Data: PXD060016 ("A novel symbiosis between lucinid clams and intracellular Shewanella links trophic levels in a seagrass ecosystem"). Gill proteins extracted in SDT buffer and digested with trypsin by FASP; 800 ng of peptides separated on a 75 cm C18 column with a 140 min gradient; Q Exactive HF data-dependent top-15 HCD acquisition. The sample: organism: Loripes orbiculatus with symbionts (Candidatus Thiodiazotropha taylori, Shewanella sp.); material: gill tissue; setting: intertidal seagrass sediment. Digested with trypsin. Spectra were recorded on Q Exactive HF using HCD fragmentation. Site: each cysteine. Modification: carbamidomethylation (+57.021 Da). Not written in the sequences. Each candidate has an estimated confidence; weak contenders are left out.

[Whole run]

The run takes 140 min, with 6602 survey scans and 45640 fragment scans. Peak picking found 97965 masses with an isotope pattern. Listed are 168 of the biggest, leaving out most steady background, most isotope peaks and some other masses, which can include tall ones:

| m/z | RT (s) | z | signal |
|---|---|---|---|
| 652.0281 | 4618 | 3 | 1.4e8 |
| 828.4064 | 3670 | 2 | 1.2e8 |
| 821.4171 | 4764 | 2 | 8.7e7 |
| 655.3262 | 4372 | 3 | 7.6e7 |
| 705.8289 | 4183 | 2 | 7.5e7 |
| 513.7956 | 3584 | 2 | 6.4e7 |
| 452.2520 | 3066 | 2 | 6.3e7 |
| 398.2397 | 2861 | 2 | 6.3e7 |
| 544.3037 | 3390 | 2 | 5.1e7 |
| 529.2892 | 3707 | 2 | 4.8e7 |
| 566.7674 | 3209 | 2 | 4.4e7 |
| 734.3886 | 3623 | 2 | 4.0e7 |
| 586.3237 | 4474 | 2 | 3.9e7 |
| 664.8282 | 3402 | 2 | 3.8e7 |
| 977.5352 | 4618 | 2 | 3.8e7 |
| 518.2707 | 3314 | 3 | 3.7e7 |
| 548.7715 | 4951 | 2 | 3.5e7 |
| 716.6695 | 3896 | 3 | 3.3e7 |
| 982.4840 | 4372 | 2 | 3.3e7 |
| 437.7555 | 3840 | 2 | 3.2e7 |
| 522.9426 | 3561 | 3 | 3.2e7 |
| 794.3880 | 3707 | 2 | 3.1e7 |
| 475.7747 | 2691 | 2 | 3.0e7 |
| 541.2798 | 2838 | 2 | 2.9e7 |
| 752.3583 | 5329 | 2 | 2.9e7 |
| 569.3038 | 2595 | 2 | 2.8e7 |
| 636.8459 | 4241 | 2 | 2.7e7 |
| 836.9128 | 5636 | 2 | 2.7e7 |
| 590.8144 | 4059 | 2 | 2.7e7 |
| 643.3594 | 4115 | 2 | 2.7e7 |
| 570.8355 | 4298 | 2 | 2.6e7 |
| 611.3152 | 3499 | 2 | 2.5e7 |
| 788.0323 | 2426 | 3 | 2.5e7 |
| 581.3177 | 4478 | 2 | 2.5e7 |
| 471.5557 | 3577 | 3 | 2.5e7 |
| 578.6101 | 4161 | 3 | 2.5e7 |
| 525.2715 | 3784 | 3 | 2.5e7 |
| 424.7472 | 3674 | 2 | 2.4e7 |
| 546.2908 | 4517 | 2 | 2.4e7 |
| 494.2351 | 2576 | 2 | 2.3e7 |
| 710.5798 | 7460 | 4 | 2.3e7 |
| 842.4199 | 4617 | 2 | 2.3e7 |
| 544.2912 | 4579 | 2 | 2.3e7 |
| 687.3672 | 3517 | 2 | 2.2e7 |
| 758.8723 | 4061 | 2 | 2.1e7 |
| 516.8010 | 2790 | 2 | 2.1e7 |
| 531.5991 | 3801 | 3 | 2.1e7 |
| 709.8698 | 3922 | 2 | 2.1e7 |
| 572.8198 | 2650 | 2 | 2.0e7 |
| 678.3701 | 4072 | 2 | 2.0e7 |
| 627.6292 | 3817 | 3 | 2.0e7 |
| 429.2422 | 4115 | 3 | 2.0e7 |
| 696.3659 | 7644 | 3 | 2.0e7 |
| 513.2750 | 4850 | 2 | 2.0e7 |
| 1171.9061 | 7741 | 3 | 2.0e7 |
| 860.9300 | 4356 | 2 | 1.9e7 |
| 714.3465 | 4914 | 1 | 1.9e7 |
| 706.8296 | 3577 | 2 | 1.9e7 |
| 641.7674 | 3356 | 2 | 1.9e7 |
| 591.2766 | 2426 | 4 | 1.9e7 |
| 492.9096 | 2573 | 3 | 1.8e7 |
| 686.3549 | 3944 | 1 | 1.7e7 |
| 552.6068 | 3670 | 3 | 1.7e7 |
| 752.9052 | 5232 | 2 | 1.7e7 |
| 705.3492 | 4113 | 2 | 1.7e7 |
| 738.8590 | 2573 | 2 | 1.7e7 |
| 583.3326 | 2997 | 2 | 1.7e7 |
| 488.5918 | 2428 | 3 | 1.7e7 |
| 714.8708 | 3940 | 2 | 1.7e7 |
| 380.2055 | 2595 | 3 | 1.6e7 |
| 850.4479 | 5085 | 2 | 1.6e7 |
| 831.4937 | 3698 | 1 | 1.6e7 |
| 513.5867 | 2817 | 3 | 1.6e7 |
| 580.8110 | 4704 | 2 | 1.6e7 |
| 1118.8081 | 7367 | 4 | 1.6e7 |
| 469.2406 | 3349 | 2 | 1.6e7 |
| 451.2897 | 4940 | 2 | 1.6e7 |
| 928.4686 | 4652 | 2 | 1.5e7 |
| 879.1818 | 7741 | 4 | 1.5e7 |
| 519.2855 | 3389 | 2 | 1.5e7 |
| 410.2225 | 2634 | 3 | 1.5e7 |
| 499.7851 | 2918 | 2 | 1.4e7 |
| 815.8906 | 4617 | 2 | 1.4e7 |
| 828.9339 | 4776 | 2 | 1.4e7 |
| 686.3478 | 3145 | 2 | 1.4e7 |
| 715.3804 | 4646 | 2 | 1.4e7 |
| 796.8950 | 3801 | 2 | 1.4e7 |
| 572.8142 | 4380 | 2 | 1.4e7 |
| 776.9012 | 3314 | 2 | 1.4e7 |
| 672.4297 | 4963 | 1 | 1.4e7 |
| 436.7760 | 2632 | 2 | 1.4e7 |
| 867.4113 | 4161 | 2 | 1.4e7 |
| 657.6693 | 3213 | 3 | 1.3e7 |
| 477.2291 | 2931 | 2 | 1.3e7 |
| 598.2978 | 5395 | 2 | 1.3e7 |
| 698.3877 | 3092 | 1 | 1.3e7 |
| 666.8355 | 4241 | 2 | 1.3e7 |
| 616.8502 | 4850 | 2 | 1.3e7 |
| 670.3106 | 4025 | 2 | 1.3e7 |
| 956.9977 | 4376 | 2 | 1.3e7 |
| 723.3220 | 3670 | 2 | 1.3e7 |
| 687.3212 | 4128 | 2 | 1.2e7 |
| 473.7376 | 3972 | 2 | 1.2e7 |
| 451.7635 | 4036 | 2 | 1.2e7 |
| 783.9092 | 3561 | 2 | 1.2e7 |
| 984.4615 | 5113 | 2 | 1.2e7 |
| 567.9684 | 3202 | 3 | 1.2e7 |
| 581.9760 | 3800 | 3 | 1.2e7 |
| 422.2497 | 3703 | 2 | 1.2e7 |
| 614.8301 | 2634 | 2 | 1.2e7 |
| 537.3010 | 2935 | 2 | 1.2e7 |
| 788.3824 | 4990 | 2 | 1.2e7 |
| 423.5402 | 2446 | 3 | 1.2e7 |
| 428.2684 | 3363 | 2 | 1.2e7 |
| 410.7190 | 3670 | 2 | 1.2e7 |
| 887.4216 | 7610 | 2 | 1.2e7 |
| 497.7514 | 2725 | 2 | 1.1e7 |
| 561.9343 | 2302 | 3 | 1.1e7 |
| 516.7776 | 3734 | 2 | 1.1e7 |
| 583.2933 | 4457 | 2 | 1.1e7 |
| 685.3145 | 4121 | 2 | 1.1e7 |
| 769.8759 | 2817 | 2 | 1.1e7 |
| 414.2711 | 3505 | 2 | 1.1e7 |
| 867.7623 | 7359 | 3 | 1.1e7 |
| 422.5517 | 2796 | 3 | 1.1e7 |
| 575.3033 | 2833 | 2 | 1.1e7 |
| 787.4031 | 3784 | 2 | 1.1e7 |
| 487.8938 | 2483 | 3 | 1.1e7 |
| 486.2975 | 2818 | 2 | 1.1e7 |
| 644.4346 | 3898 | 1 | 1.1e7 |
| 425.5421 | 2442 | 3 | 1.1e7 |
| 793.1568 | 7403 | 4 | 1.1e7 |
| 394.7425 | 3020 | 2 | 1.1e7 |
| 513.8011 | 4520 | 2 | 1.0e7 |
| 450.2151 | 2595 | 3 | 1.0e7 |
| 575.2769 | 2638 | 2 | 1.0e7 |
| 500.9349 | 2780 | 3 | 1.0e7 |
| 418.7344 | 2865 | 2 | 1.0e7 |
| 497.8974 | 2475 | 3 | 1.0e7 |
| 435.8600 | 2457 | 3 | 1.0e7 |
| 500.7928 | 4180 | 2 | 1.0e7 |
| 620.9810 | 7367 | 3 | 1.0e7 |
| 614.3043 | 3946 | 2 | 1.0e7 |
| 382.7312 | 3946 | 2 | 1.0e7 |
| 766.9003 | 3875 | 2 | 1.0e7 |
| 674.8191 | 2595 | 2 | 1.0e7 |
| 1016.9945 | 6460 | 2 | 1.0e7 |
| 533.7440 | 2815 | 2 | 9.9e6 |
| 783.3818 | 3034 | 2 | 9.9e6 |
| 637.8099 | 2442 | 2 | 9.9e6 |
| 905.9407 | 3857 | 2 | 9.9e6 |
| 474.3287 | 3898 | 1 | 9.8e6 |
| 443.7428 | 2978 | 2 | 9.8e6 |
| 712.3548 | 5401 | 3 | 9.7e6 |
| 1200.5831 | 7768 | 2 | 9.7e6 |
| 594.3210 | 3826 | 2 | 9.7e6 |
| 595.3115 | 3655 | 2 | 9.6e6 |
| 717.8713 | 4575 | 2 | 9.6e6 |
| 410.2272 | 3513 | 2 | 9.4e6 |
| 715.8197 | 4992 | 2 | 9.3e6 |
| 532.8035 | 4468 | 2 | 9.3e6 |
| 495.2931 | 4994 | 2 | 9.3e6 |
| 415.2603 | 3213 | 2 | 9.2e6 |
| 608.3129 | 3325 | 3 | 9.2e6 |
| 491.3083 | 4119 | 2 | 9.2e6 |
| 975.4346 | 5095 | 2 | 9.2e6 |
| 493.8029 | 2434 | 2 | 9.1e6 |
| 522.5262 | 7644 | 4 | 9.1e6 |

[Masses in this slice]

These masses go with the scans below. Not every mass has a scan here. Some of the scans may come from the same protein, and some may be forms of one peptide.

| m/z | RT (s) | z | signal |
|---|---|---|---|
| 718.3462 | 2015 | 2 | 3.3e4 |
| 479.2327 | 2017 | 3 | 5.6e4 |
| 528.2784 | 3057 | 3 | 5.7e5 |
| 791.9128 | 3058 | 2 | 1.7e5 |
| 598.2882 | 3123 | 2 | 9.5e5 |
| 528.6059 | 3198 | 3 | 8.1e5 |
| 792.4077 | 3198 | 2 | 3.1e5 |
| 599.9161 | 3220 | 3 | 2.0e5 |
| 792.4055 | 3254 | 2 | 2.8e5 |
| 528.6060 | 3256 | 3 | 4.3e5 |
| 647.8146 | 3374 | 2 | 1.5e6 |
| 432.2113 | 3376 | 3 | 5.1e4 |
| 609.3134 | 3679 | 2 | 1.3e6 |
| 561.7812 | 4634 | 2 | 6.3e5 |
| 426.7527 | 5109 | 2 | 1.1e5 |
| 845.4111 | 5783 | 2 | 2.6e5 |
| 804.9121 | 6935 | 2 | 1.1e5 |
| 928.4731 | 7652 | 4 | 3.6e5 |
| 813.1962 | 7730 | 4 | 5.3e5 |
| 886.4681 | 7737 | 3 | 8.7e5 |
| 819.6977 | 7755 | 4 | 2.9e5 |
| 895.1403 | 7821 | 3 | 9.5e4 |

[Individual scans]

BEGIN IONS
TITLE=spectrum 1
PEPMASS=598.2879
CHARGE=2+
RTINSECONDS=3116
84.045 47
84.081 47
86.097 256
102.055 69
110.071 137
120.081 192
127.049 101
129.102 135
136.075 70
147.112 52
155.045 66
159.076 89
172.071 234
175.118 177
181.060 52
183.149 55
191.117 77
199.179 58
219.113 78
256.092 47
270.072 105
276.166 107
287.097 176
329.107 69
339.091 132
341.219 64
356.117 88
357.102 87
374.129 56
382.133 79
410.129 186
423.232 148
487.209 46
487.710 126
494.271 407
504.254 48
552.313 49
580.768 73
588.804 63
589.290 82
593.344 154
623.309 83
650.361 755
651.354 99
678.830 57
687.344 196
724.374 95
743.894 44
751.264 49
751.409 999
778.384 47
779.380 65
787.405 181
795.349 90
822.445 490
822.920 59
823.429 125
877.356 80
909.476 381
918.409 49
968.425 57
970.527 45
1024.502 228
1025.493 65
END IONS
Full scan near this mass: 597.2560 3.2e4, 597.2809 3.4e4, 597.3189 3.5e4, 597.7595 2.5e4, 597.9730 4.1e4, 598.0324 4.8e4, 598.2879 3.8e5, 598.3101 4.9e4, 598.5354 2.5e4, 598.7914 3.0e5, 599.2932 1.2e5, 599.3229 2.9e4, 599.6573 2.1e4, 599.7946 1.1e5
Peak labels: 175.118 = y1 +R; 276.166 = y2 +T; 423.232 = y3 +F; 494.271 = y4 +A; 593.344 = y5 +V; 650.361 = y6 +G; 751.409 = y7 +T; 822.445 = y8 +A; 909.476 = y9 +S; 1024.502 = y10 +D; 172.071 = b2 +GN; 287.097 = b3 +D; 374.129 = b4 +S; 155.045 = b2-NH3; 270.072 = b3-NH3; 356.117 = b4-H2O; 357.102 = b4-NH3; 159.076 = int SA; 191.117 = int AF-CO; 219.113 = int AF; 120.081 = immonium F
Putative peptide: GNDSATGVAFTR
Match probability: 99%
From: Pyruvate, phosphate dikinase (ppdK, A0A9E4P7Z8, Candidatus Thiodiazotropha)

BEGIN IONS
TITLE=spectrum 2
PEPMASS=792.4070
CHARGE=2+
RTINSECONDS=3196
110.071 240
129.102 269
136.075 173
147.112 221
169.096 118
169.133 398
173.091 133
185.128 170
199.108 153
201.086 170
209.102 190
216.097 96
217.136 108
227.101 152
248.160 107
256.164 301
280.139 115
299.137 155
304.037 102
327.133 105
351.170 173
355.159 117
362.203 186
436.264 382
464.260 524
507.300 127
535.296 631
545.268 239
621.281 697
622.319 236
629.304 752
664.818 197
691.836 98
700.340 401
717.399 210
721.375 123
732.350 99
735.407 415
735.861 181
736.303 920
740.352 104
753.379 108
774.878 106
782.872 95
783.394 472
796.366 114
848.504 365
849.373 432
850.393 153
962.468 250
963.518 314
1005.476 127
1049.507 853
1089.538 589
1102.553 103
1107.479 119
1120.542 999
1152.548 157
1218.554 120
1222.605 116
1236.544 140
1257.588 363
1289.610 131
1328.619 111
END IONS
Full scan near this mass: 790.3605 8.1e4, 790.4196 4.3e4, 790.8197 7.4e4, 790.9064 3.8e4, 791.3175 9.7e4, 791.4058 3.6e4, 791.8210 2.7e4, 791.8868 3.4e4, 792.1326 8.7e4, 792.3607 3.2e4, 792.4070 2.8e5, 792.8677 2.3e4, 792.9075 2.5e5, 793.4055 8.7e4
Peak labels: 147.112 = y1 +K; 248.160 = y2 +T; 362.203 = y3 +N; 621.281 = y6 +GSD; 736.303 = y7 +N(+0.98); 962.468 = y9 +LL; 1049.507 = y10 +S; 1120.542 = y11 +A; 1257.588 = y12 +H; 629.304 = y12++; 1328.619 = y13 +A; 664.818 = y13++; 700.340 = y14++ +A; 735.861 = y15++ +A; 185.128 = b2 +LA; 256.164 = b3 +A; 464.260 = b5 +AH; 535.296 = b6 +A; 622.319 = b7 +S; 735.407 = b8 +L; 848.504 = b9 +L; 963.518 = b10 +N(+0.98); 1222.605 = b13 +GSD; 129.102 = y1-H2O; 691.836 = y14-NH3++; 717.399 = b8-H2O; 436.264 = a5; 507.300 = a6; 783.394 = parent-H2O++; 209.102 = int AH; 216.097 = int NT; 280.139 = int AAH; 110.071 = immonium H
Putative peptide: LAAAHASLLN(+0.98)GSDNTK
Match probability: 99%
From: Pyruvate, phosphate dikinase (ppdK, A0A9E4P7Z8, Candidatus Thiodiazotropha)

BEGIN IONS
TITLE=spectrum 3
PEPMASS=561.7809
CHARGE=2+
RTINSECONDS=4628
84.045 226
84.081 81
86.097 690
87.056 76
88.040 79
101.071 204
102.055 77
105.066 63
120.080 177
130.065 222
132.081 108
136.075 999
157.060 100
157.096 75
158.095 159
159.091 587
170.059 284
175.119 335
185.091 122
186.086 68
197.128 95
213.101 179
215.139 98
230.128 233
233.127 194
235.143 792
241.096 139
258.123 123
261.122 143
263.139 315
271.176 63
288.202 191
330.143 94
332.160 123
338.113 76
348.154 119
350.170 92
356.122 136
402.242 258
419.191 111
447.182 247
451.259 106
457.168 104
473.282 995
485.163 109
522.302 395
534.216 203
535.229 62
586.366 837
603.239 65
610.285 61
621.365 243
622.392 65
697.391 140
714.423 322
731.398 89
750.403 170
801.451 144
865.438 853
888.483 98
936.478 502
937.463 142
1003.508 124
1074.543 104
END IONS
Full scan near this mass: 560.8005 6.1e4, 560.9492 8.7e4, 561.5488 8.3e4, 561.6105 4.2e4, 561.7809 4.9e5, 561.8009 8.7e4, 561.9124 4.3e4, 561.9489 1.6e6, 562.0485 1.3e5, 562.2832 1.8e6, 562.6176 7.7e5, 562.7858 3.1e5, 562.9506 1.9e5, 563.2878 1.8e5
Peak labels: 175.119 = y1 +R; 288.202 = y2 +L; 451.259 = y3 +Y; 522.302 = y4 +A; 621.365 = y5 +V; 750.403 = y6 +E; 865.438 = y7 +D; 936.478 = y8 +A; 258.123 = b2 +WA; 158.095 = y1-NH3; 271.176 = y2-NH3; 230.128 = a2; 84.045 = immonium E-H2O; 86.097 = immonium L/I; 88.040 = immonium D; 102.055 = immonium E; 136.075 = immonium Y; 159.091 = immonium W
Putative peptide: WADEVAYLR
Match probability: 99%
From: Pyruvate, phosphate dikinase (ppdK, A0A9E4P7Z8, Candidatus Thiodiazotropha)

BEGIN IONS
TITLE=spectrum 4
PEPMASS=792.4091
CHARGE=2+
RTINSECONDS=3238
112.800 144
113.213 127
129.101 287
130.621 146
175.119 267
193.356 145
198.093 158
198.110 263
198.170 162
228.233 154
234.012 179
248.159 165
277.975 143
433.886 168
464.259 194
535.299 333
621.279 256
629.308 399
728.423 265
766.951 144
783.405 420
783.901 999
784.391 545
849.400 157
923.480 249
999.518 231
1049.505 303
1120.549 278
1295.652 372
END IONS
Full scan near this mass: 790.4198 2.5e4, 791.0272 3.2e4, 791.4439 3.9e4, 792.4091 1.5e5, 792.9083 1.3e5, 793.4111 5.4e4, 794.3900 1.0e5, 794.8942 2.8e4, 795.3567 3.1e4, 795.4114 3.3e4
The same precursor as scan 2. Recurring here: scan 2's b5, b6, y2, y6, y10, y11 and y12++.
Peak labels: 248.159 = y2 +TK; 621.279 = y6; 849.400 = y8 +LN(+0.98); 1049.505 = y10 +SL; 1120.549 = y11 +A; 629.308 = y12++ +H; 464.259 = b5; 535.299 = b6 +A; 129.101 = y1-H2O; 783.405 = parent-H2O++; 783.901 = parent-NH3++
Putative peptide: LAAAHASLLN(+0.98)GSDNTK
Match probability: 85%
From: Pyruvate, phosphate dikinase (ppdK, A0A9E4P7Z8, Candidatus Thiodiazotropha)

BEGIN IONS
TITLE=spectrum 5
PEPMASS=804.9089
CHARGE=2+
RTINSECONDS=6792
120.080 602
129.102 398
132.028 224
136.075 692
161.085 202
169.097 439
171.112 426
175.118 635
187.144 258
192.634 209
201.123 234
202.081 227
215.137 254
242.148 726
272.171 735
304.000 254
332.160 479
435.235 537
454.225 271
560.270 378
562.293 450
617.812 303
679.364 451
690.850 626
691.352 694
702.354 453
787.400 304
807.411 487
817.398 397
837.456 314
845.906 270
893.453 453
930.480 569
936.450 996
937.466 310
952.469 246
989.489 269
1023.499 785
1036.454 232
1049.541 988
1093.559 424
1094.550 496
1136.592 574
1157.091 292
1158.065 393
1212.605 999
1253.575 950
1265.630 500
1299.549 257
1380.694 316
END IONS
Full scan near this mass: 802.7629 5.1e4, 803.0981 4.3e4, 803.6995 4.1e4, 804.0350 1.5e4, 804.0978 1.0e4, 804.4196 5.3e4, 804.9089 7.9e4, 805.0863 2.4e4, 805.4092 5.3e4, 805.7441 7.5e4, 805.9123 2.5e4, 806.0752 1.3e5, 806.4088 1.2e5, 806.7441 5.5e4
Peak labels: 175.118 = y1 +R; 272.171 = y2 +P; 435.235 = y3 +Y; 679.364 = y5 +ML; 807.411 = y6 +Q; 936.450 = y7 +E; 1049.541 = y8 +L; 1212.605 = y9 +Y; 1380.694 = y11 +PA; 690.850 = y11++; 560.270 = b5; 1265.630 = y10-H2O; 201.123 = a2; 332.160 = int PAY; 136.075 = immonium Y; 691.352 = y11++ 13C
Putative peptide: IDPAYLEQMLYPR
Match probability: 99%
From: Pyruvate, phosphate dikinase (ppdK, A0A9E4P7Z8, Candidatus Thiodiazotropha)

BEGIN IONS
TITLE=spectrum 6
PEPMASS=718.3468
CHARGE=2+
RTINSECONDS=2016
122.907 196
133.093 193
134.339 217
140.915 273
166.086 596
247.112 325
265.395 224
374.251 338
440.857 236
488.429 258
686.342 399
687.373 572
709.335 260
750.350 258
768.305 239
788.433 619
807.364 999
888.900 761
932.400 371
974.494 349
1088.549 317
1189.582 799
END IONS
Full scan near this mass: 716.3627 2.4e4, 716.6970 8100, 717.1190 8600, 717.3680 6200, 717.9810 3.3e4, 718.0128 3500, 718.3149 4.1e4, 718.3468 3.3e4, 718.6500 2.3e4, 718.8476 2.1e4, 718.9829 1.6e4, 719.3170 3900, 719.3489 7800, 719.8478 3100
Peak labels: 374.251 = y3 +AKR; 687.373 = y6 +PTD; 788.433 = y7 +T; 974.494 = y9 +AD; 1088.549 = y10 +N; 1189.582 = y11 +T; 247.112 = b2 +VM(+15.99); 709.335 = parent-H2O++
Putative peptide: VM(+15.99)TNADTPTDAKR
Match probability: 99%
From: Pyruvate, phosphate dikinase (ppdK, A0A9E4P7Z8, Candidatus Thiodiazotropha)

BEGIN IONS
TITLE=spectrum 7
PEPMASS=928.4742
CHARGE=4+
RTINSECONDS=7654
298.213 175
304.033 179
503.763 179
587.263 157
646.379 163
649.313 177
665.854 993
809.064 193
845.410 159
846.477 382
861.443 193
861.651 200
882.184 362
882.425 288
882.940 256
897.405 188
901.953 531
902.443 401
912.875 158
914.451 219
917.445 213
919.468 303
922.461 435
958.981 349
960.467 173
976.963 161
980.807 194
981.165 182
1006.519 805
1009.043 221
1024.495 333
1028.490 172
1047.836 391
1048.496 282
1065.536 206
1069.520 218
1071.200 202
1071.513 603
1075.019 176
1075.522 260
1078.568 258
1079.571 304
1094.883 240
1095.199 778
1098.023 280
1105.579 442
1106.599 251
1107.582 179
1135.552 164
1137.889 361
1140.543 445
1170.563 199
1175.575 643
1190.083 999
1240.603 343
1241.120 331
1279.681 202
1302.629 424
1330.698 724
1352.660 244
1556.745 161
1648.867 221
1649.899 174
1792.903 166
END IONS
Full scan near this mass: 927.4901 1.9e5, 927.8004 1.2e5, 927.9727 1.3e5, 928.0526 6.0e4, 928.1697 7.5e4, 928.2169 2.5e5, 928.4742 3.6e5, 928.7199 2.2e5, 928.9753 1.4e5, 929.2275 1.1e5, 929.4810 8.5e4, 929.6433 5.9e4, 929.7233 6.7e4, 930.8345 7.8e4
Peak labels: 646.379 = y5; 846.477 = y7 +TV; 1006.519 = y8 +C; 503.763 = y8++; 1105.579 = y9 +V; 1330.698 = y11 +PQ; 665.854 = y11++; 958.981 = y16++; 980.807 = y25+++; 1071.200 = y28+++ +AAE; 1094.883 = y29+++ +A; 1137.889 = y30+++ +E; 1175.575 = y31+++ +L; 298.213 = b3 +AIL; 1071.513 = b11; 1556.745 = b15; 1792.903 = b17 +VH; 1075.019 = b20++ +PQM; 1140.543 = b21++ +M; 1190.083 = b22++ +V; 1302.629 = b24++ +PQ; 901.953 = y15-NH3++; 649.313 = b13-NH3++; 587.263 = int PQMMV; 1075.522 = b20++ 13C
Putative peptide: AILEAAAECAAKDLEVHPQMMVPQVCTVEELKK selected as M+2
Match probability: 90%
From: Pyruvate, phosphate dikinase (ppdK, A0A9E4P7Z8, Candidatus Thiodiazotropha)

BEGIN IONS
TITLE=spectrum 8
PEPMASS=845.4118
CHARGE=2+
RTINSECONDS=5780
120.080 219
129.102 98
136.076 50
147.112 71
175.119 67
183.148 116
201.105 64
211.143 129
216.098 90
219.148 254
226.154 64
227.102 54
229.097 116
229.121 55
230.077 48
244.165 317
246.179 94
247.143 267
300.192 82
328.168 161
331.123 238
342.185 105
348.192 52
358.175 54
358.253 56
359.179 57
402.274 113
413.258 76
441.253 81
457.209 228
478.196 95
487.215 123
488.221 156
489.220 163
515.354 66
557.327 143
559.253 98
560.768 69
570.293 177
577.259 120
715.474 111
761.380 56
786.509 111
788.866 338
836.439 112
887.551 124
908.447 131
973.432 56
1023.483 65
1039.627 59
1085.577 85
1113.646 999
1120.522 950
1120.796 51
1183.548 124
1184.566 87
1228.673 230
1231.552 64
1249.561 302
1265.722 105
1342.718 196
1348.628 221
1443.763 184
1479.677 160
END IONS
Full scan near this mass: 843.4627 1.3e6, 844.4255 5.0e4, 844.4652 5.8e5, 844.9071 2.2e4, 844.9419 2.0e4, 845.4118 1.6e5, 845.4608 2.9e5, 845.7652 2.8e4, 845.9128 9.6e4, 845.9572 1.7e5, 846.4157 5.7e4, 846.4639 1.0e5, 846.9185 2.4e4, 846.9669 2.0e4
Peak labels: 175.119 = y1 +R; 761.380 = y6; 908.447 = y7 +F; 1023.483 = y8 +D; 1120.522 = y9 +P; 560.768 = y9++; 1249.561 = y10 +E; 1348.628 = y11 +V; 1479.677 = y12 +M; 788.866 = y13++ +P; 211.143 = b2 +IP; 342.185 = b3 +M; 441.253 = b4 +V; 570.293 = b5 +E; 1231.552 = y10-H2O; 183.148 = a2; 413.258 = a4; 328.168 = int PMV; 457.209 = int PMVE; 120.080 = immonium F
Putative peptide: IPMVEPDFTEELNR
Match probability: 99%
From: Pyruvate, phosphate dikinase (ppdK, A0A9E4P7Z8, Candidatus Thiodiazotropha)

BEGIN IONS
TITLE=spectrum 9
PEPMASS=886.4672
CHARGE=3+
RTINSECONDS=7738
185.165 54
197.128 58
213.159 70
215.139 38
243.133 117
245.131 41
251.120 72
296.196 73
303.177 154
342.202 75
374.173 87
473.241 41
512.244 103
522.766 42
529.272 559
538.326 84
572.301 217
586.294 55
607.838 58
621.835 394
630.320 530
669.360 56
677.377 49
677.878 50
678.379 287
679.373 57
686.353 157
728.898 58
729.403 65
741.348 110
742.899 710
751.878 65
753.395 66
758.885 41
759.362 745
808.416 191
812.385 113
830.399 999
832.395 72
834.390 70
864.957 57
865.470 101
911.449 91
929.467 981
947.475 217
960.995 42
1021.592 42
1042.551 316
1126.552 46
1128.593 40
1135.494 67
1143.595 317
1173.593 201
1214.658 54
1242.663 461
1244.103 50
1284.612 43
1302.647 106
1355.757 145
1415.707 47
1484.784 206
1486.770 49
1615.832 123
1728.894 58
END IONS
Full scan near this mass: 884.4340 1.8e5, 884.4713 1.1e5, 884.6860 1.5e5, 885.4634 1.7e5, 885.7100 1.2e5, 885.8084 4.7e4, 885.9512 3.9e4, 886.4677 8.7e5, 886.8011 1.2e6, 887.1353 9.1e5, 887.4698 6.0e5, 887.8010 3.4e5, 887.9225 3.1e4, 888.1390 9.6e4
Peak labels: 303.177 = y2 +QR; 529.272 = y4 +PE; 630.320 = y5 +T; 759.362 = y6 +E; 830.399 = y7 +A; 929.467 = y8 +V; 1042.551 = y9 +I; 1173.593 = y10 +M; 1415.707 = y12 +IE; 834.390 = b7; 947.475 = b8 +L; 522.766 = b9++ +P; 1143.595 = b10 +V; 572.301 = b10++; 1242.663 = b11 +V; 621.835 = b11++; 1355.757 = b12 +I; 678.379 = b12++; 1484.784 = b13 +E; 742.899 = b13++; 1615.832 = b14 +M; 808.416 = b14++; 864.957 = b15++ +I; 512.244 = y4-NH3; 741.348 = y6-H2O; 812.385 = y7-H2O; 911.449 = y8-H2O; 1284.612 = y11-H2O; 251.120 = a2; 185.165 = int VI-CO; 197.128 = int PV; 213.159 = int VI; 215.139 = int IE-CO; 243.133 = int IE; 245.131 = int MI; 296.196 = int PVV; 342.202 = int VIE; 374.173 = int IEM; 473.241 = int VIEM; 538.326 = int PVVIE; 669.360 = int PVVIEM
Putative peptide: MFNAVDRLPVVIEMIVAETPEQR
Match probability: 99%
From: Pyruvate, phosphate dikinase (ppdK, A0A9E4P7Z8, Candidatus Thiodiazotropha)

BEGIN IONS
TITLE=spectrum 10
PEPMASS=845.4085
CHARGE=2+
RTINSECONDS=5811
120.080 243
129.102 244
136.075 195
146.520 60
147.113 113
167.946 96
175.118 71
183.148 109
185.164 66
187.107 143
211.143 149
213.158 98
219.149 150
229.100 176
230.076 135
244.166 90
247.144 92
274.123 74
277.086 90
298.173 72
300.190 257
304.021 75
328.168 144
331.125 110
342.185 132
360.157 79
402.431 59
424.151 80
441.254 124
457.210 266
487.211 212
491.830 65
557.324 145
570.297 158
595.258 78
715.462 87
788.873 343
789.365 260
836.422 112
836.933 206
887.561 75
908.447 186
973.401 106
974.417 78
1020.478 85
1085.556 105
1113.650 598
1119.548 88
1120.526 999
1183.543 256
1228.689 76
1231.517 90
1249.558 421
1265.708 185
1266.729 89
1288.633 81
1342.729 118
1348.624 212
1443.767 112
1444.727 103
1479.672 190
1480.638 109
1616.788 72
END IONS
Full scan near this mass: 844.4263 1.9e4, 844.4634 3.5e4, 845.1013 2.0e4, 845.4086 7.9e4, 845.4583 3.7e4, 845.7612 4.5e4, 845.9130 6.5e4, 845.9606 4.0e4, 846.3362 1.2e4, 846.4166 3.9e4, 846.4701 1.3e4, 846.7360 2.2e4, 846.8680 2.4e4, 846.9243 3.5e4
The same precursor as scan 8. Shared peaks include scan 8's b5, y1, y7, y9, y10, y11, y12 and y13++.
Peak labels: 175.118 = y1 +R; 908.447 = y7; 1120.526 = y9 +PD; 1249.558 = y10 +E; 1348.624 = y11 +V; 1479.672 = y12 +M; 788.873 = y13++ +P; 211.143 = b2 +IP; 342.185 = b3 +M; 441.254 = b4 +V; 570.297 = b5 +E; 183.148 = a2; 836.422 = parent-H2O++; 328.168 = int PMV; 360.157 = int MVE; 457.210 = int PMVE; 120.080 = immonium F
Putative peptide: IPMVEPDFTEELNR
Match probability: 99%
From: Pyruvate, phosphate dikinase (ppdK, A0A9E4P7Z8, Candidatus Thiodiazotropha)

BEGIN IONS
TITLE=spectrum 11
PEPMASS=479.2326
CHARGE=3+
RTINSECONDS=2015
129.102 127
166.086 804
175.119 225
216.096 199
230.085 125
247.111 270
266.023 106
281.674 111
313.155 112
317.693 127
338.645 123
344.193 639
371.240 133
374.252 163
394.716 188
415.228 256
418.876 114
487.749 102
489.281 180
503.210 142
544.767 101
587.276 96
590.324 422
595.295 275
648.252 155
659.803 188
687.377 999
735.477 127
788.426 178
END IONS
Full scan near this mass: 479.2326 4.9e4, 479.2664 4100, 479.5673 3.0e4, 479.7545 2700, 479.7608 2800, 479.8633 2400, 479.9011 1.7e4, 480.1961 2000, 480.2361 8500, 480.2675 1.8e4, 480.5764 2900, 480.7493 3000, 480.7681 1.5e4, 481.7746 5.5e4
Same neutral mass as scan 6, at another charge and at about the same time. The peaks in common include that scan's b2, y3, y6 and y7.
Peak labels: 175.119 = y1 +R; 374.252 = y3 +AK; 489.281 = y4 +D; 590.324 = y5 +T; 687.377 = y6 +P; 344.193 = y6++; 788.426 = y7 +T; 394.716 = y7++; 487.749 = y9++ +AD; 544.767 = y10++ +N; 595.295 = y11++ +T; 247.111 = b2 +VM(+15.99); 659.803 = y12-H2O++; 216.096 = int TN
Putative peptide: VM(+15.99)TNADTPTDAKR
Match probability: 99%
From: Pyruvate, phosphate dikinase (ppdK, A0A9E4P7Z8, Candidatus Thiodiazotropha)

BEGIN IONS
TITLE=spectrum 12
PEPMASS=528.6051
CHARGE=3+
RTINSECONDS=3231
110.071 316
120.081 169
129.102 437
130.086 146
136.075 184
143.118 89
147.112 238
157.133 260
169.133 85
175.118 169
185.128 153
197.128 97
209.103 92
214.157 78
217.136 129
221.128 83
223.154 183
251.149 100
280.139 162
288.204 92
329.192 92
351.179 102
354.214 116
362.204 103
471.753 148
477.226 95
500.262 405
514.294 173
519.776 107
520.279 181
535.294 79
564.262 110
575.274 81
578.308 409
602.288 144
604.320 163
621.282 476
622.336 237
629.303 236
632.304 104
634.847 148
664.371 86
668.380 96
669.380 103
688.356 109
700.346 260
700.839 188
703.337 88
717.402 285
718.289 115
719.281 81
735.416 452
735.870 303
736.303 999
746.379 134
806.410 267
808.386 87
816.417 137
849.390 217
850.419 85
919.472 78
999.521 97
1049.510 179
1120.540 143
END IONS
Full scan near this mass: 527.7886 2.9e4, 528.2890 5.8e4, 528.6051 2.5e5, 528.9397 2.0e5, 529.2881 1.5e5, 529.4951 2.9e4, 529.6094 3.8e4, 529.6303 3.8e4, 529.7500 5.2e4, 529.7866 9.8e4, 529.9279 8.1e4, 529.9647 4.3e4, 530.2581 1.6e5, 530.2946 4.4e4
The same neutral mass as scan 2, in a different charge state. Recurring here: scan 2's y3, y6, y7, y10, y11, y12++, y14++ and y15++.
Peak labels: 147.112 = y1 +K; 362.204 = y3 +NT; 477.226 = y4 +D; 564.262 = y5 +S; 621.282 = y6 +G; 736.303 = y7 +N(+0.98); 849.390 = y8 +L; 1049.510 = y10 +SL; 1120.540 = y11 +A; 629.303 = y12++ +H; 700.346 = y14++ +AA; 735.870 = y15++ +A; 185.128 = b2 +LA; 535.294 = b6; 622.336 = b7 +S; 735.416 = b8 +L; 129.102 = y1-H2O; 130.086 = y1-NH3; 718.289 = y7-H2O; 719.281 = y7-NH3; 604.320 = b7-H2O; 717.402 = b8-H2O; 157.133 = a2; 209.103 = int AH; 280.139 = int AAH; 351.179 = int AAAH; 110.071 = immonium H
Putative peptide: LAAAHASLLN(+0.98)GSDNTK
Match probability: 99%
From: Pyruvate, phosphate dikinase (ppdK, A0A9E4P7Z8, Candidatus Thiodiazotropha)

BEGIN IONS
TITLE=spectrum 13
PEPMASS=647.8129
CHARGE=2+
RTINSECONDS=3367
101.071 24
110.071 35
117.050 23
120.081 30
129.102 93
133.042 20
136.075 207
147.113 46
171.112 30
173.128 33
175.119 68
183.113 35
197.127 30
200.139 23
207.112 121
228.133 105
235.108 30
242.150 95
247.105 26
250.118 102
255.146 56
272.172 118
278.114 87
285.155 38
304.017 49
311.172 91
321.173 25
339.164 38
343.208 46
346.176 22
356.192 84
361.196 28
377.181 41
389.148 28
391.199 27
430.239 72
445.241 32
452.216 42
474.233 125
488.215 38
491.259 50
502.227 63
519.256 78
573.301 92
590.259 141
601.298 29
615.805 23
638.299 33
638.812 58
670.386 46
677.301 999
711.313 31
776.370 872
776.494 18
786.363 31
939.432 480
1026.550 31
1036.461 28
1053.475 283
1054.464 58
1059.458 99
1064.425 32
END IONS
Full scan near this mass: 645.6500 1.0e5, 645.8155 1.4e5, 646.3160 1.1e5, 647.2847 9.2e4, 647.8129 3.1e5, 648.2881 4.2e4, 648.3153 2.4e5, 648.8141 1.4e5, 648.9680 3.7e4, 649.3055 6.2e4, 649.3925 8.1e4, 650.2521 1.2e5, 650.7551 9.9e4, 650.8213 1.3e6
Peak labels: 175.119 = y1 +R; 272.172 = y2 +P; 343.208 = y3 +A; 430.239 = y4 +S; 677.301 = y6 +SC; 776.370 = y7 +V; 939.432 = y8 +Y; 1053.475 = y9 +N; 242.150 = b3 +AGL; 356.192 = b4 +N; 519.256 = b5 +Y; 255.146 = y2-NH3; 1036.461 = y9-NH3; 339.164 = b4-NH3; 502.227 = b5-NH3; 601.298 = b6-NH3; 101.071 = a2; 491.259 = a5; 638.812 = parent-H2O++; 171.112 = int GL; 200.139 = int LN-CO; 228.133 = int LN; 250.118 = int NY-CO; 278.114 = int NY; 285.155 = int GLN; 377.181 = int NYV; 391.199 = int LNY; 133.042 = immonium C(cam); 136.075 = immonium Y
Putative peptide: AGLNYVSCSAPR
Match probability: 99%
From: Pyruvate, phosphate dikinase (ppdK, A0A9E4P7Z8, Candidatus Thiodiazotropha)

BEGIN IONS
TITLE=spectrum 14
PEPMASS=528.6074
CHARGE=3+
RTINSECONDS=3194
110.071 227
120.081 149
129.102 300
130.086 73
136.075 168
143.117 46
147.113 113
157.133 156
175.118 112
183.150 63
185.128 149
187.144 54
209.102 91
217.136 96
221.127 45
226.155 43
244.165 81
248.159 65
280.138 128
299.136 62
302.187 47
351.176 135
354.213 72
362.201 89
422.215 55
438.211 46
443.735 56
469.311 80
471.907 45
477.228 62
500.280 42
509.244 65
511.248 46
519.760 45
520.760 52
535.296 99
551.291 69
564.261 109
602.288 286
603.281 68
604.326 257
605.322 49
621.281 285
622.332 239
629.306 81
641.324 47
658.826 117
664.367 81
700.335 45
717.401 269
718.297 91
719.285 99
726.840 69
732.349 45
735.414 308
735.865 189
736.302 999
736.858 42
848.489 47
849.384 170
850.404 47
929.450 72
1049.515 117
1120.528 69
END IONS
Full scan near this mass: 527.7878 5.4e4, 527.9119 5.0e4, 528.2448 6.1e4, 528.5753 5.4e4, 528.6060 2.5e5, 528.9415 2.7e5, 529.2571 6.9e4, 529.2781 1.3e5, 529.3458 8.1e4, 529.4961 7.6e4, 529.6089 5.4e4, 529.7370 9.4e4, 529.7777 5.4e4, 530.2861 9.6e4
Same neutral mass as scan 2, at another charge and at about the same time. Shared peaks include scan 2's y3, y6, y7, y10, y11, y12++, y14++ and y15++.
Peak labels: 147.113 = y1 +K; 248.159 = y2 +T; 362.201 = y3 +N; 477.228 = y4 +D; 564.261 = y5 +S; 621.281 = y6 +G; 736.302 = y7 +N(+0.98); 849.384 = y8 +L; 1049.515 = y10 +SL; 1120.528 = y11 +A; 629.306 = y12++ +H; 700.335 = y14++ +AA; 735.865 = y15++ +A; 185.128 = b2 +LA; 535.296 = b6; 622.332 = b7 +S; 735.414 = b8 +L; 848.489 = b9 +L; 129.102 = y1-H2O; 130.086 = y1-NH3; 603.281 = y6-H2O; 718.297 = y7-H2O; 719.285 = y7-NH3; 604.326 = b7-H2O; 717.401 = b8-H2O; 157.133 = a2; 209.102 = int AH; 280.138 = int AAH; 351.176 = int AAAH; 110.071 = immonium H
Putative peptide: LAAAHASLLN(+0.98)GSDNTK
Match probability: 99%
From: Pyruvate, phosphate dikinase (ppdK, A0A9E4P7Z8, Candidatus Thiodiazotropha)

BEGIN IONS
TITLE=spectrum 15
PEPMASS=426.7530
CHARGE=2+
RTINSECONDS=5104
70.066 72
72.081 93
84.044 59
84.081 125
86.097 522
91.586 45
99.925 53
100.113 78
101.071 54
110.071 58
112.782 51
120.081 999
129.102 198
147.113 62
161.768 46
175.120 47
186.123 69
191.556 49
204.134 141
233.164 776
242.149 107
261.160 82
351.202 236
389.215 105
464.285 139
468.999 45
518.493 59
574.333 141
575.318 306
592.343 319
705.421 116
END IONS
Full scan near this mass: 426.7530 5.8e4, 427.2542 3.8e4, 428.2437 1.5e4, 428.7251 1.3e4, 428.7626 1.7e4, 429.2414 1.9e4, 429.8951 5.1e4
Peak labels: 147.113 = y1 +K; 204.134 = y2 +G; 351.202 = y3 +F; 464.285 = y4 +L; 592.343 = y5 +Q; 705.421 = y6 +I; 261.160 = b2 +FI; 389.215 = b3 +Q; 129.102 = y1-H2O; 186.123 = y2-H2O; 575.318 = y5-NH3; 233.164 = a2; 242.149 = int IQ; 84.044 = immonium Q-NH3; 84.081 = immonium K-NH3; 86.097 = immonium L/I; 101.071 = immonium Q; 120.081 = immonium F
Putative peptide: FIQLFGK
Match probability: 99%
From: Pyruvate, phosphate dikinase (ppdK, A0A9E4P7Z8, Candidatus Thiodiazotropha)

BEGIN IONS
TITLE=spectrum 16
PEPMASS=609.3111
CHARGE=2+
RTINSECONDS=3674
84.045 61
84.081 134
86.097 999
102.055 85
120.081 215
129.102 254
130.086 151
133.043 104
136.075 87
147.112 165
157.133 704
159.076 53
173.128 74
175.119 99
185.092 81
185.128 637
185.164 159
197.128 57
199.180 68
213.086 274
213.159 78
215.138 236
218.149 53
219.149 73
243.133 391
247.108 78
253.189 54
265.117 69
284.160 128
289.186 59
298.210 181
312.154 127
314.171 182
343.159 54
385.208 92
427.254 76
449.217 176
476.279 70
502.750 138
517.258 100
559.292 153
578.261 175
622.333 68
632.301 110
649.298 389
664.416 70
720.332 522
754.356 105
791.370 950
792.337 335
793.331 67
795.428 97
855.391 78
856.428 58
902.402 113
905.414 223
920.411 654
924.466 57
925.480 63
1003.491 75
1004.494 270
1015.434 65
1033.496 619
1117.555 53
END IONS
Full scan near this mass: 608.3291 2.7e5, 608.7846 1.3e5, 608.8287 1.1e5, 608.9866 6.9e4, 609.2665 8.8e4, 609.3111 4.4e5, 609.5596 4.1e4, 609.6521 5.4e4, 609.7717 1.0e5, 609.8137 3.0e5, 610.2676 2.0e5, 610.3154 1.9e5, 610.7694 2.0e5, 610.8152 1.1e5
Peak labels: 147.112 = y1 +K; 218.149 = y2 +A; 289.186 = y3 +A; 449.217 = y4 +C; 578.261 = y5 +E; 649.298 = y6 +A; 720.332 = y7 +A; 791.370 = y8 +A; 920.411 = y9 +E; 1033.496 = y10 +L; 185.128 = b2 +AI; 298.210 = b3 +L; 427.254 = b4 +E; 129.102 = y1-H2O; 130.086 = y1-NH3; 902.402 = y9-H2O; 157.133 = a2; 215.138 = int LE-CO; 243.133 = int LE; 314.171 = int LEA; 343.159 = int EAAA; 385.208 = int LEAA; 84.045 = immonium E-H2O; 84.081 = immonium K-NH3; 86.097 = immonium L/I; 102.055 = immonium E; 133.043 = immonium C(cam)
Putative peptide: AILEAAAECAAK
Match probability: 99%
From: Pyruvate, phosphate dikinase (ppdK, A0A9E4P7Z8, Candidatus Thiodiazotropha)

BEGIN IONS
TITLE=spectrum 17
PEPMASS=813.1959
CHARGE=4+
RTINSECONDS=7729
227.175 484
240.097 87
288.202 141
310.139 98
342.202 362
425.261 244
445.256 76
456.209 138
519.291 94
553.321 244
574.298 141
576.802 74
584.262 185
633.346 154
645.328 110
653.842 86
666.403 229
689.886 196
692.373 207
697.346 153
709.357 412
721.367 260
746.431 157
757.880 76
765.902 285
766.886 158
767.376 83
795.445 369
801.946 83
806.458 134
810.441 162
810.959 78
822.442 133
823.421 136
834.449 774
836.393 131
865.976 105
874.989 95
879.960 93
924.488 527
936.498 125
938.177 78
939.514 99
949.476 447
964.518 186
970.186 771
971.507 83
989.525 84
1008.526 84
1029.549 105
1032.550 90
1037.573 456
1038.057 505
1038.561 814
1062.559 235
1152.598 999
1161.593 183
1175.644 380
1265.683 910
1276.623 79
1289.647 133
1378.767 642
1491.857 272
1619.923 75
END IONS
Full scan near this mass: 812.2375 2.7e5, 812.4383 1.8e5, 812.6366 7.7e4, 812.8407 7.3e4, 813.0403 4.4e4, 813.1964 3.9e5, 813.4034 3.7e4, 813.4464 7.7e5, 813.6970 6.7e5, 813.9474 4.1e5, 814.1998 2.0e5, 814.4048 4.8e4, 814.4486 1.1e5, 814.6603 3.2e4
Peak labels: 288.202 = y2 +LR; 425.261 = y3 +H; 553.321 = y4 +Q; 666.403 = y5 +L; 795.445 = y6 +E; 924.488 = y7 +E; 1037.573 = y8 +L; 519.291 = y8++; 1152.598 = y9 +D; 576.802 = y9++; 1265.683 = y10 +L; 633.346 = y10++; 1378.767 = y11 +L; 689.886 = y11++; 1491.857 = y12 +L; 746.431 = y12++; 989.525 = y16++; 1038.057 = y17++ +P; 692.373 = y17+++; 970.186 = y24+++; 1008.526 = y25+++ +D; 227.175 = b2 +LL; 342.202 = b3 +D; 1062.559 = b9; 1175.644 = b10 +L; 879.960 = b15++; 936.498 = b16++ +L; 801.946 = y13-NH3++; 865.976 = y14-NH3++; 1029.549 = y17-NH3++; 310.139 = int DPP; 445.256 = int PPIH; 456.209 = int PTEQ; 574.298 = int PPIHE; 697.346 = int PTEQQL; 721.367 = int PPIHEF; 1038.561 = y17++ 13C
Putative peptide: LLDPPIHEFLPTEQQLLLDLEELQHLR
Match probability: 99%
From: Pyruvate, phosphate dikinase (ppdK, A0A9E4P7Z8, Candidatus Thiodiazotropha)

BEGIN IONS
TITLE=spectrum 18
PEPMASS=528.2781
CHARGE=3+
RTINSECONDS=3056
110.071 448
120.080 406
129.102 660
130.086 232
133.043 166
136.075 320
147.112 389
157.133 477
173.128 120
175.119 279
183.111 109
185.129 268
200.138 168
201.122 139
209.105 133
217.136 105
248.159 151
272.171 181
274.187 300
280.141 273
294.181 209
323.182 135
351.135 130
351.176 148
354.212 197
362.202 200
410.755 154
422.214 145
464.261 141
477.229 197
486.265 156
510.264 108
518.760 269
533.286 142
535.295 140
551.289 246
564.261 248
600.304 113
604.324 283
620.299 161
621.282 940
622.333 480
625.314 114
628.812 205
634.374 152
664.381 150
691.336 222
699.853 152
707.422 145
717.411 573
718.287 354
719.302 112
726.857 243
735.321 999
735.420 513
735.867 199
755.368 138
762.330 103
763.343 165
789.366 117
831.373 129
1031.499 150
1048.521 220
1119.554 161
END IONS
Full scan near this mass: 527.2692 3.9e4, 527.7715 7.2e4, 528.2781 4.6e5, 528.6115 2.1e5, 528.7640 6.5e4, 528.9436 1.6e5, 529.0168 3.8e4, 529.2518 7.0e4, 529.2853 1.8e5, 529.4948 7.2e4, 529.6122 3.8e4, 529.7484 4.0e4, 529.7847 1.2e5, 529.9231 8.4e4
Against scan 12, this peptide measures about 0.98 Da lighter. The peaks in common include scan 12's b6, b7, b8, y1, y3, y4, y5 and y6. Shifted by that mass, divided by the ion's charge: scan 12's y7 to 735.321, y10 to 1048.521, y11 to 1119.554, y12++ to 628.812, y14++ to 699.853.
Peak labels: 147.112 = y1 +K; 248.159 = y2 +T; 362.202 = y3 +N; 477.229 = y4 +D; 564.261 = y5 +S; 621.282 = y6 +G; 735.321 = y7 +N; 1048.521 = y10 +SLL; 1119.554 = y11 +A; 628.812 = y12++ +H; 699.853 = y14++ +AA; 185.129 = b2 +LA; 464.261 = b5 +AAH; 535.295 = b6 +A; 622.333 = b7 +S; 735.420 = b8 +L; 129.102 = y1-H2O; 130.086 = y1-NH3; 831.373 = y8-NH3; 1031.499 = y10-NH3; 620.299 = y12-NH3++; 691.336 = y14-NH3++; 726.857 = y15-NH3++; 604.324 = b7-H2O; 157.133 = a2; 707.422 = a8; 173.128 = int SL-CO; 183.111 = int SL-H2O; 201.122 = int SL; 209.105 = int AH; 280.141 = int AAH; 351.176 = int AAAH; 110.071 = immonium H
Putative peptide: LAAAHASLLNGSDNTK
Match probability: 99%
From: Pyruvate, phosphate dikinase (ppdK, A0A9E4P7Z8, Candidatus Thiodiazotropha)

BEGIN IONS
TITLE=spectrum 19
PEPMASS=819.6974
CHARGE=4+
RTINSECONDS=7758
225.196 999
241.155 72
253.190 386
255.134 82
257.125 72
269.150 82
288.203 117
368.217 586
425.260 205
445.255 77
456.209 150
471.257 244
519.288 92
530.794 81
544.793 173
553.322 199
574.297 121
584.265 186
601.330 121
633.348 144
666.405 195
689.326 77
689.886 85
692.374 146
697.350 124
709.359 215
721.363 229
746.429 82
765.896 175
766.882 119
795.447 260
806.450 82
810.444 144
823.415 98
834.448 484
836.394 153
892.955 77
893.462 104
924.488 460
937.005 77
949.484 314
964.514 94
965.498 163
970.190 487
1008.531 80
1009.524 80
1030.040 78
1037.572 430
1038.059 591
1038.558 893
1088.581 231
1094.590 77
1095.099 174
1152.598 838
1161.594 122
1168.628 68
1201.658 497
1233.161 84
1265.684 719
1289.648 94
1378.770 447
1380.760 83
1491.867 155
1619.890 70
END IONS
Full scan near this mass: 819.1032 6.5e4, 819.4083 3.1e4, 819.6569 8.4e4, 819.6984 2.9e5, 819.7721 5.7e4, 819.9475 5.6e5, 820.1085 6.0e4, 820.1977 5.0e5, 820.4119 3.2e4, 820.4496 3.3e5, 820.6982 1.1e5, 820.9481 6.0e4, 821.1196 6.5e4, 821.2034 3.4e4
Compared with scan 17, this peptide measures about 26.01 Da heavier. The peaks in common include scan 17's y11, y11++, y12, y12++, y17++, y17+++, y24+++ and y25+++. Shifted by that mass, divided by the ion's charge: that scan's b3 to 368.217, b9 to 1088.581, b10 to 1201.658, b15++ to 892.955.
Peak labels: 288.203 = y2 +LR; 425.260 = y3 +H; 553.322 = y4 +Q; 666.405 = y5 +L; 795.447 = y6 +E; 924.488 = y7 +E; 1037.572 = y8 +L; 519.288 = y8++; 1152.598 = y9 +D; 1265.684 = y10 +L; 633.348 = y10++; 1378.770 = y11 +L; 689.886 = y11++; 1491.867 = y12 +L; 746.429 = y12++; 1619.890 = y13 +Q; 1038.059 = y17++; 692.374 = y17+++; 1094.590 = y18++ +L; 970.190 = y24+++; 1008.531 = y25+++ +D; 253.190 = b2 +(+26.02)-LL; 368.217 = b3 +D; 471.257 = b8++; 1088.581 = b9 +F; 544.793 = b9++; 1201.658 = b10 +L; 601.330 = b10++; 892.955 = b15++; 225.196 = a2; 257.125 = int QQ; 445.255 = int PPIH; 456.209 = int PTEQ; 574.297 = int PPIHE; 584.265 = int PTEQQ; 697.350 = int PTEQQL; 721.363 = int PPIHEF; 893.462 = b15++ 13C; 1038.558 = y17++ 13C; 1095.099 = y18++ 13C
Putative peptide: (+26.02)-LLDPPIHEFLPTEQQLLLDLEELQHLR
Match probability: 65%
From: Pyruvate, phosphate dikinase (ppdK, A0A9E4P7Z8, Candidatus Thiodiazotropha), if the peptide is right

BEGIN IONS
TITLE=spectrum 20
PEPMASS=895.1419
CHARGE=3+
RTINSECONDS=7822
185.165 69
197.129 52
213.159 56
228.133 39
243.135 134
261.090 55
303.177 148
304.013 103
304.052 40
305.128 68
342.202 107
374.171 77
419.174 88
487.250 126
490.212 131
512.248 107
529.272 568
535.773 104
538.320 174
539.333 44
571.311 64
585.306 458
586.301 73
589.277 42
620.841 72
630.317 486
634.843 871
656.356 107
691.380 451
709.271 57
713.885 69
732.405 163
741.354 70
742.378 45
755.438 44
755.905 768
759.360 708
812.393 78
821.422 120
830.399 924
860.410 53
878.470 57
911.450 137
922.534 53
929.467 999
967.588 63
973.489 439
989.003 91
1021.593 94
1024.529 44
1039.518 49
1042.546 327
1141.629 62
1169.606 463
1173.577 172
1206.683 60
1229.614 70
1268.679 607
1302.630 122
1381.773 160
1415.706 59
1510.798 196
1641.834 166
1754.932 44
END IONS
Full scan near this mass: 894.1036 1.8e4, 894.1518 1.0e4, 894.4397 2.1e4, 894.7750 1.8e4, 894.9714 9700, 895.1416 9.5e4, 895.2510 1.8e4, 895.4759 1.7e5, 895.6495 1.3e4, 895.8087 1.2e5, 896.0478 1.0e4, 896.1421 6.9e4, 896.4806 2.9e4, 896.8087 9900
Relative to scan 9, the neutral mass is about 26.02 Da heavier. Recurring here: scan 9's y4, y5, y6, y7, y8, y9, y10 and y12. Moved by the same mass, divided by the ion's charge: scan 9's b7 to 860.410, b8 to 973.489, b9++ to 535.773, b10 to 1169.606, b10++ to 585.306.
Peak labels: 303.177 = y2 +QR; 529.272 = y4 +PE; 630.317 = y5 +T; 759.360 = y6 +E; 830.399 = y7 +A; 929.467 = y8 +V; 1042.546 = y9 +I; 1173.577 = y10 +M; 1302.630 = y11 +E; 1415.706 = y12 +I; 305.128 = b2 +(+26.02)-MF; 419.174 = b3 +N; 490.212 = b4 +A; 589.277 = b5 +V; 860.410 = b7 +DR; 973.489 = b8 +L; 487.250 = b8++; 535.773 = b9++ +P; 1169.606 = b10 +V; 585.306 = b10++; 1268.679 = b11 +V; 634.843 = b11++; 1381.773 = b12 +I; 691.380 = b12++; 1510.798 = b13 +E; 755.905 = b13++; 1641.834 = b14 +M; 821.422 = b14++; 1754.932 = b15 +I; 512.248 = y4-NH3; 741.354 = y6-H2O; 812.393 = y7-H2O; 911.450 = y8-H2O; 1024.529 = y9-H2O; 185.165 = int VI-CO; 197.129 = int PV; 213.159 = int VI; 243.135 = int IE; 261.090 = int EM; 342.202 = int VIE; 374.171 = int IEM; 538.320 = int PVVIE
Putative peptide: (+26.02)-MFNAVDRLPVVIEMIVAETPEQR
Match probability: 70%
From: Pyruvate, phosphate dikinase (ppdK, A0A9E4P7Z8, Candidatus Thiodiazotropha), if the peptide is right

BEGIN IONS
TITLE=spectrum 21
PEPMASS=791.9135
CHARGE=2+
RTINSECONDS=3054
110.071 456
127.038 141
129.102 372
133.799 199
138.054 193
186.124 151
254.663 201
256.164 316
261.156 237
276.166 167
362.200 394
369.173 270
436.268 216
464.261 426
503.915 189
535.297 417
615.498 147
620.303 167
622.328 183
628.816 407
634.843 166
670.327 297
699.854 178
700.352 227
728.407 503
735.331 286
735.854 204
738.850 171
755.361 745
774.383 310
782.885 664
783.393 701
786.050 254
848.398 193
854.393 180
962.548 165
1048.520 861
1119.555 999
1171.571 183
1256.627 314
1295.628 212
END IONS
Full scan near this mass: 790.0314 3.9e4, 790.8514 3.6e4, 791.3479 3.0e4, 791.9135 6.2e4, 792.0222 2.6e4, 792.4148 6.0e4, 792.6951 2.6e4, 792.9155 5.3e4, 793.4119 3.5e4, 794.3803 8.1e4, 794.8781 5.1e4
The same neutral mass as scan 18, at another charge and at about the same time. The peaks in common include scan 18's b6, b7, y3, y7, y10, y11, y12++ and y14++.
Peak labels: 362.200 = y3 +NTK; 735.331 = y7; 848.398 = y8 +L; 1048.520 = y10 +SL; 1119.555 = y11 +A; 1256.627 = y12 +H; 628.816 = y12++; 699.854 = y14++ +AA; 256.164 = b3 +LAA; 464.261 = b5 +AH; 535.297 = b6 +A; 622.328 = b7 +S; 962.548 = b10 +LLN; 129.102 = y1-H2O; 620.303 = y12-NH3++; 436.268 = a5; 783.393 = parent-NH3++; 110.071 = immonium H; 700.352 = y14++ 13C
Putative peptide: LAAAHASLLNGSDNTK
Match probability: 99%
From: Pyruvate, phosphate dikinase (ppdK, A0A9E4P7Z8, Candidatus Thiodiazotropha)

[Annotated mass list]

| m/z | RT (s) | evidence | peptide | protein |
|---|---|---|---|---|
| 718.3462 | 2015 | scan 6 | VM(+15.99)TNADTPTDAKR | ppdK |
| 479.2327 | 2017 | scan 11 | VM(+15.99)TNADTPTDAKR | ppdK |
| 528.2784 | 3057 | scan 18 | LAAAHASLLNGSDNTK | ppdK |
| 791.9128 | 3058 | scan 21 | LAAAHASLLNGSDNTK | ppdK |
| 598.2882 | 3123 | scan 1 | GNDSATGVAFTR | ppdK |
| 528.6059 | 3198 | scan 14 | LAAAHASLLN(+0.98)GSDNTK | ppdK |
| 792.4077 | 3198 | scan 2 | LAAAHASLLN(+0.98)GSDNTK | ppdK |
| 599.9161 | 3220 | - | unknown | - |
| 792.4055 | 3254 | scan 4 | LAAAHASLLN(+0.98)GSDNTK | ppdK |
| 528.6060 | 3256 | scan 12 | LAAAHASLLN(+0.98)GSDNTK | ppdK |
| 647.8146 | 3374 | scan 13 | AGLNYVSCSAPR | ppdK |
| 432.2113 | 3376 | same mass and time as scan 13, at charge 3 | AGLNYVSCSAPR | ppdK |
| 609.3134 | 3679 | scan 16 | AILEAAAECAAK | ppdK |
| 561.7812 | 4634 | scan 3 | WADEVAYLR | ppdK |
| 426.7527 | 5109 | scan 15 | FIQLFGK | ppdK |
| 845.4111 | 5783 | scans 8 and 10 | IPMVEPDFTEELNR | ppdK |
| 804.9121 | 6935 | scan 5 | IDPAYLEQMLYPR | ppdK |
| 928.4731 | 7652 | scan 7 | AILEAAAECAAKDLEVHPQMMVPQVCTVEELKK selected as M+2 | ppdK |
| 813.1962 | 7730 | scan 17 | LLDPPIHEFLPTEQQLLLDLEELQHLR | ppdK |
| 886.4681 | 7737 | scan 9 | MFNAVDRLPVVIEMIVAETPEQR | ppdK |
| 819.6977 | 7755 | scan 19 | (+26.02)-LLDPPIHEFLPTEQQLLLDLEELQHLR (uncertain) | ppdK, if the peptide is right |
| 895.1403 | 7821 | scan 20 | (+26.02)-MFNAVDRLPVVIEMIVAETPEQR (uncertain) | ppdK, if the peptide is right |

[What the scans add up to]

- Scans 1, 2, 3, 4, 5, 6, 7, 8, 9, 10, 11, 12, 13, 14, 15, 16, 17, 18 and 21: 12 peptides of Pyruvate, phosphate dikinase (ppdK, A0A9E4P7Z8, Candidatus Thiodiazotropha). These scans cover residues 139-145, 252-263, 372-384, 513-526, 530-551, 568-590, 621-647, 730-762, 894-905 and 911-926 of its 926 residues. Scans 19 and 20 may belong here too.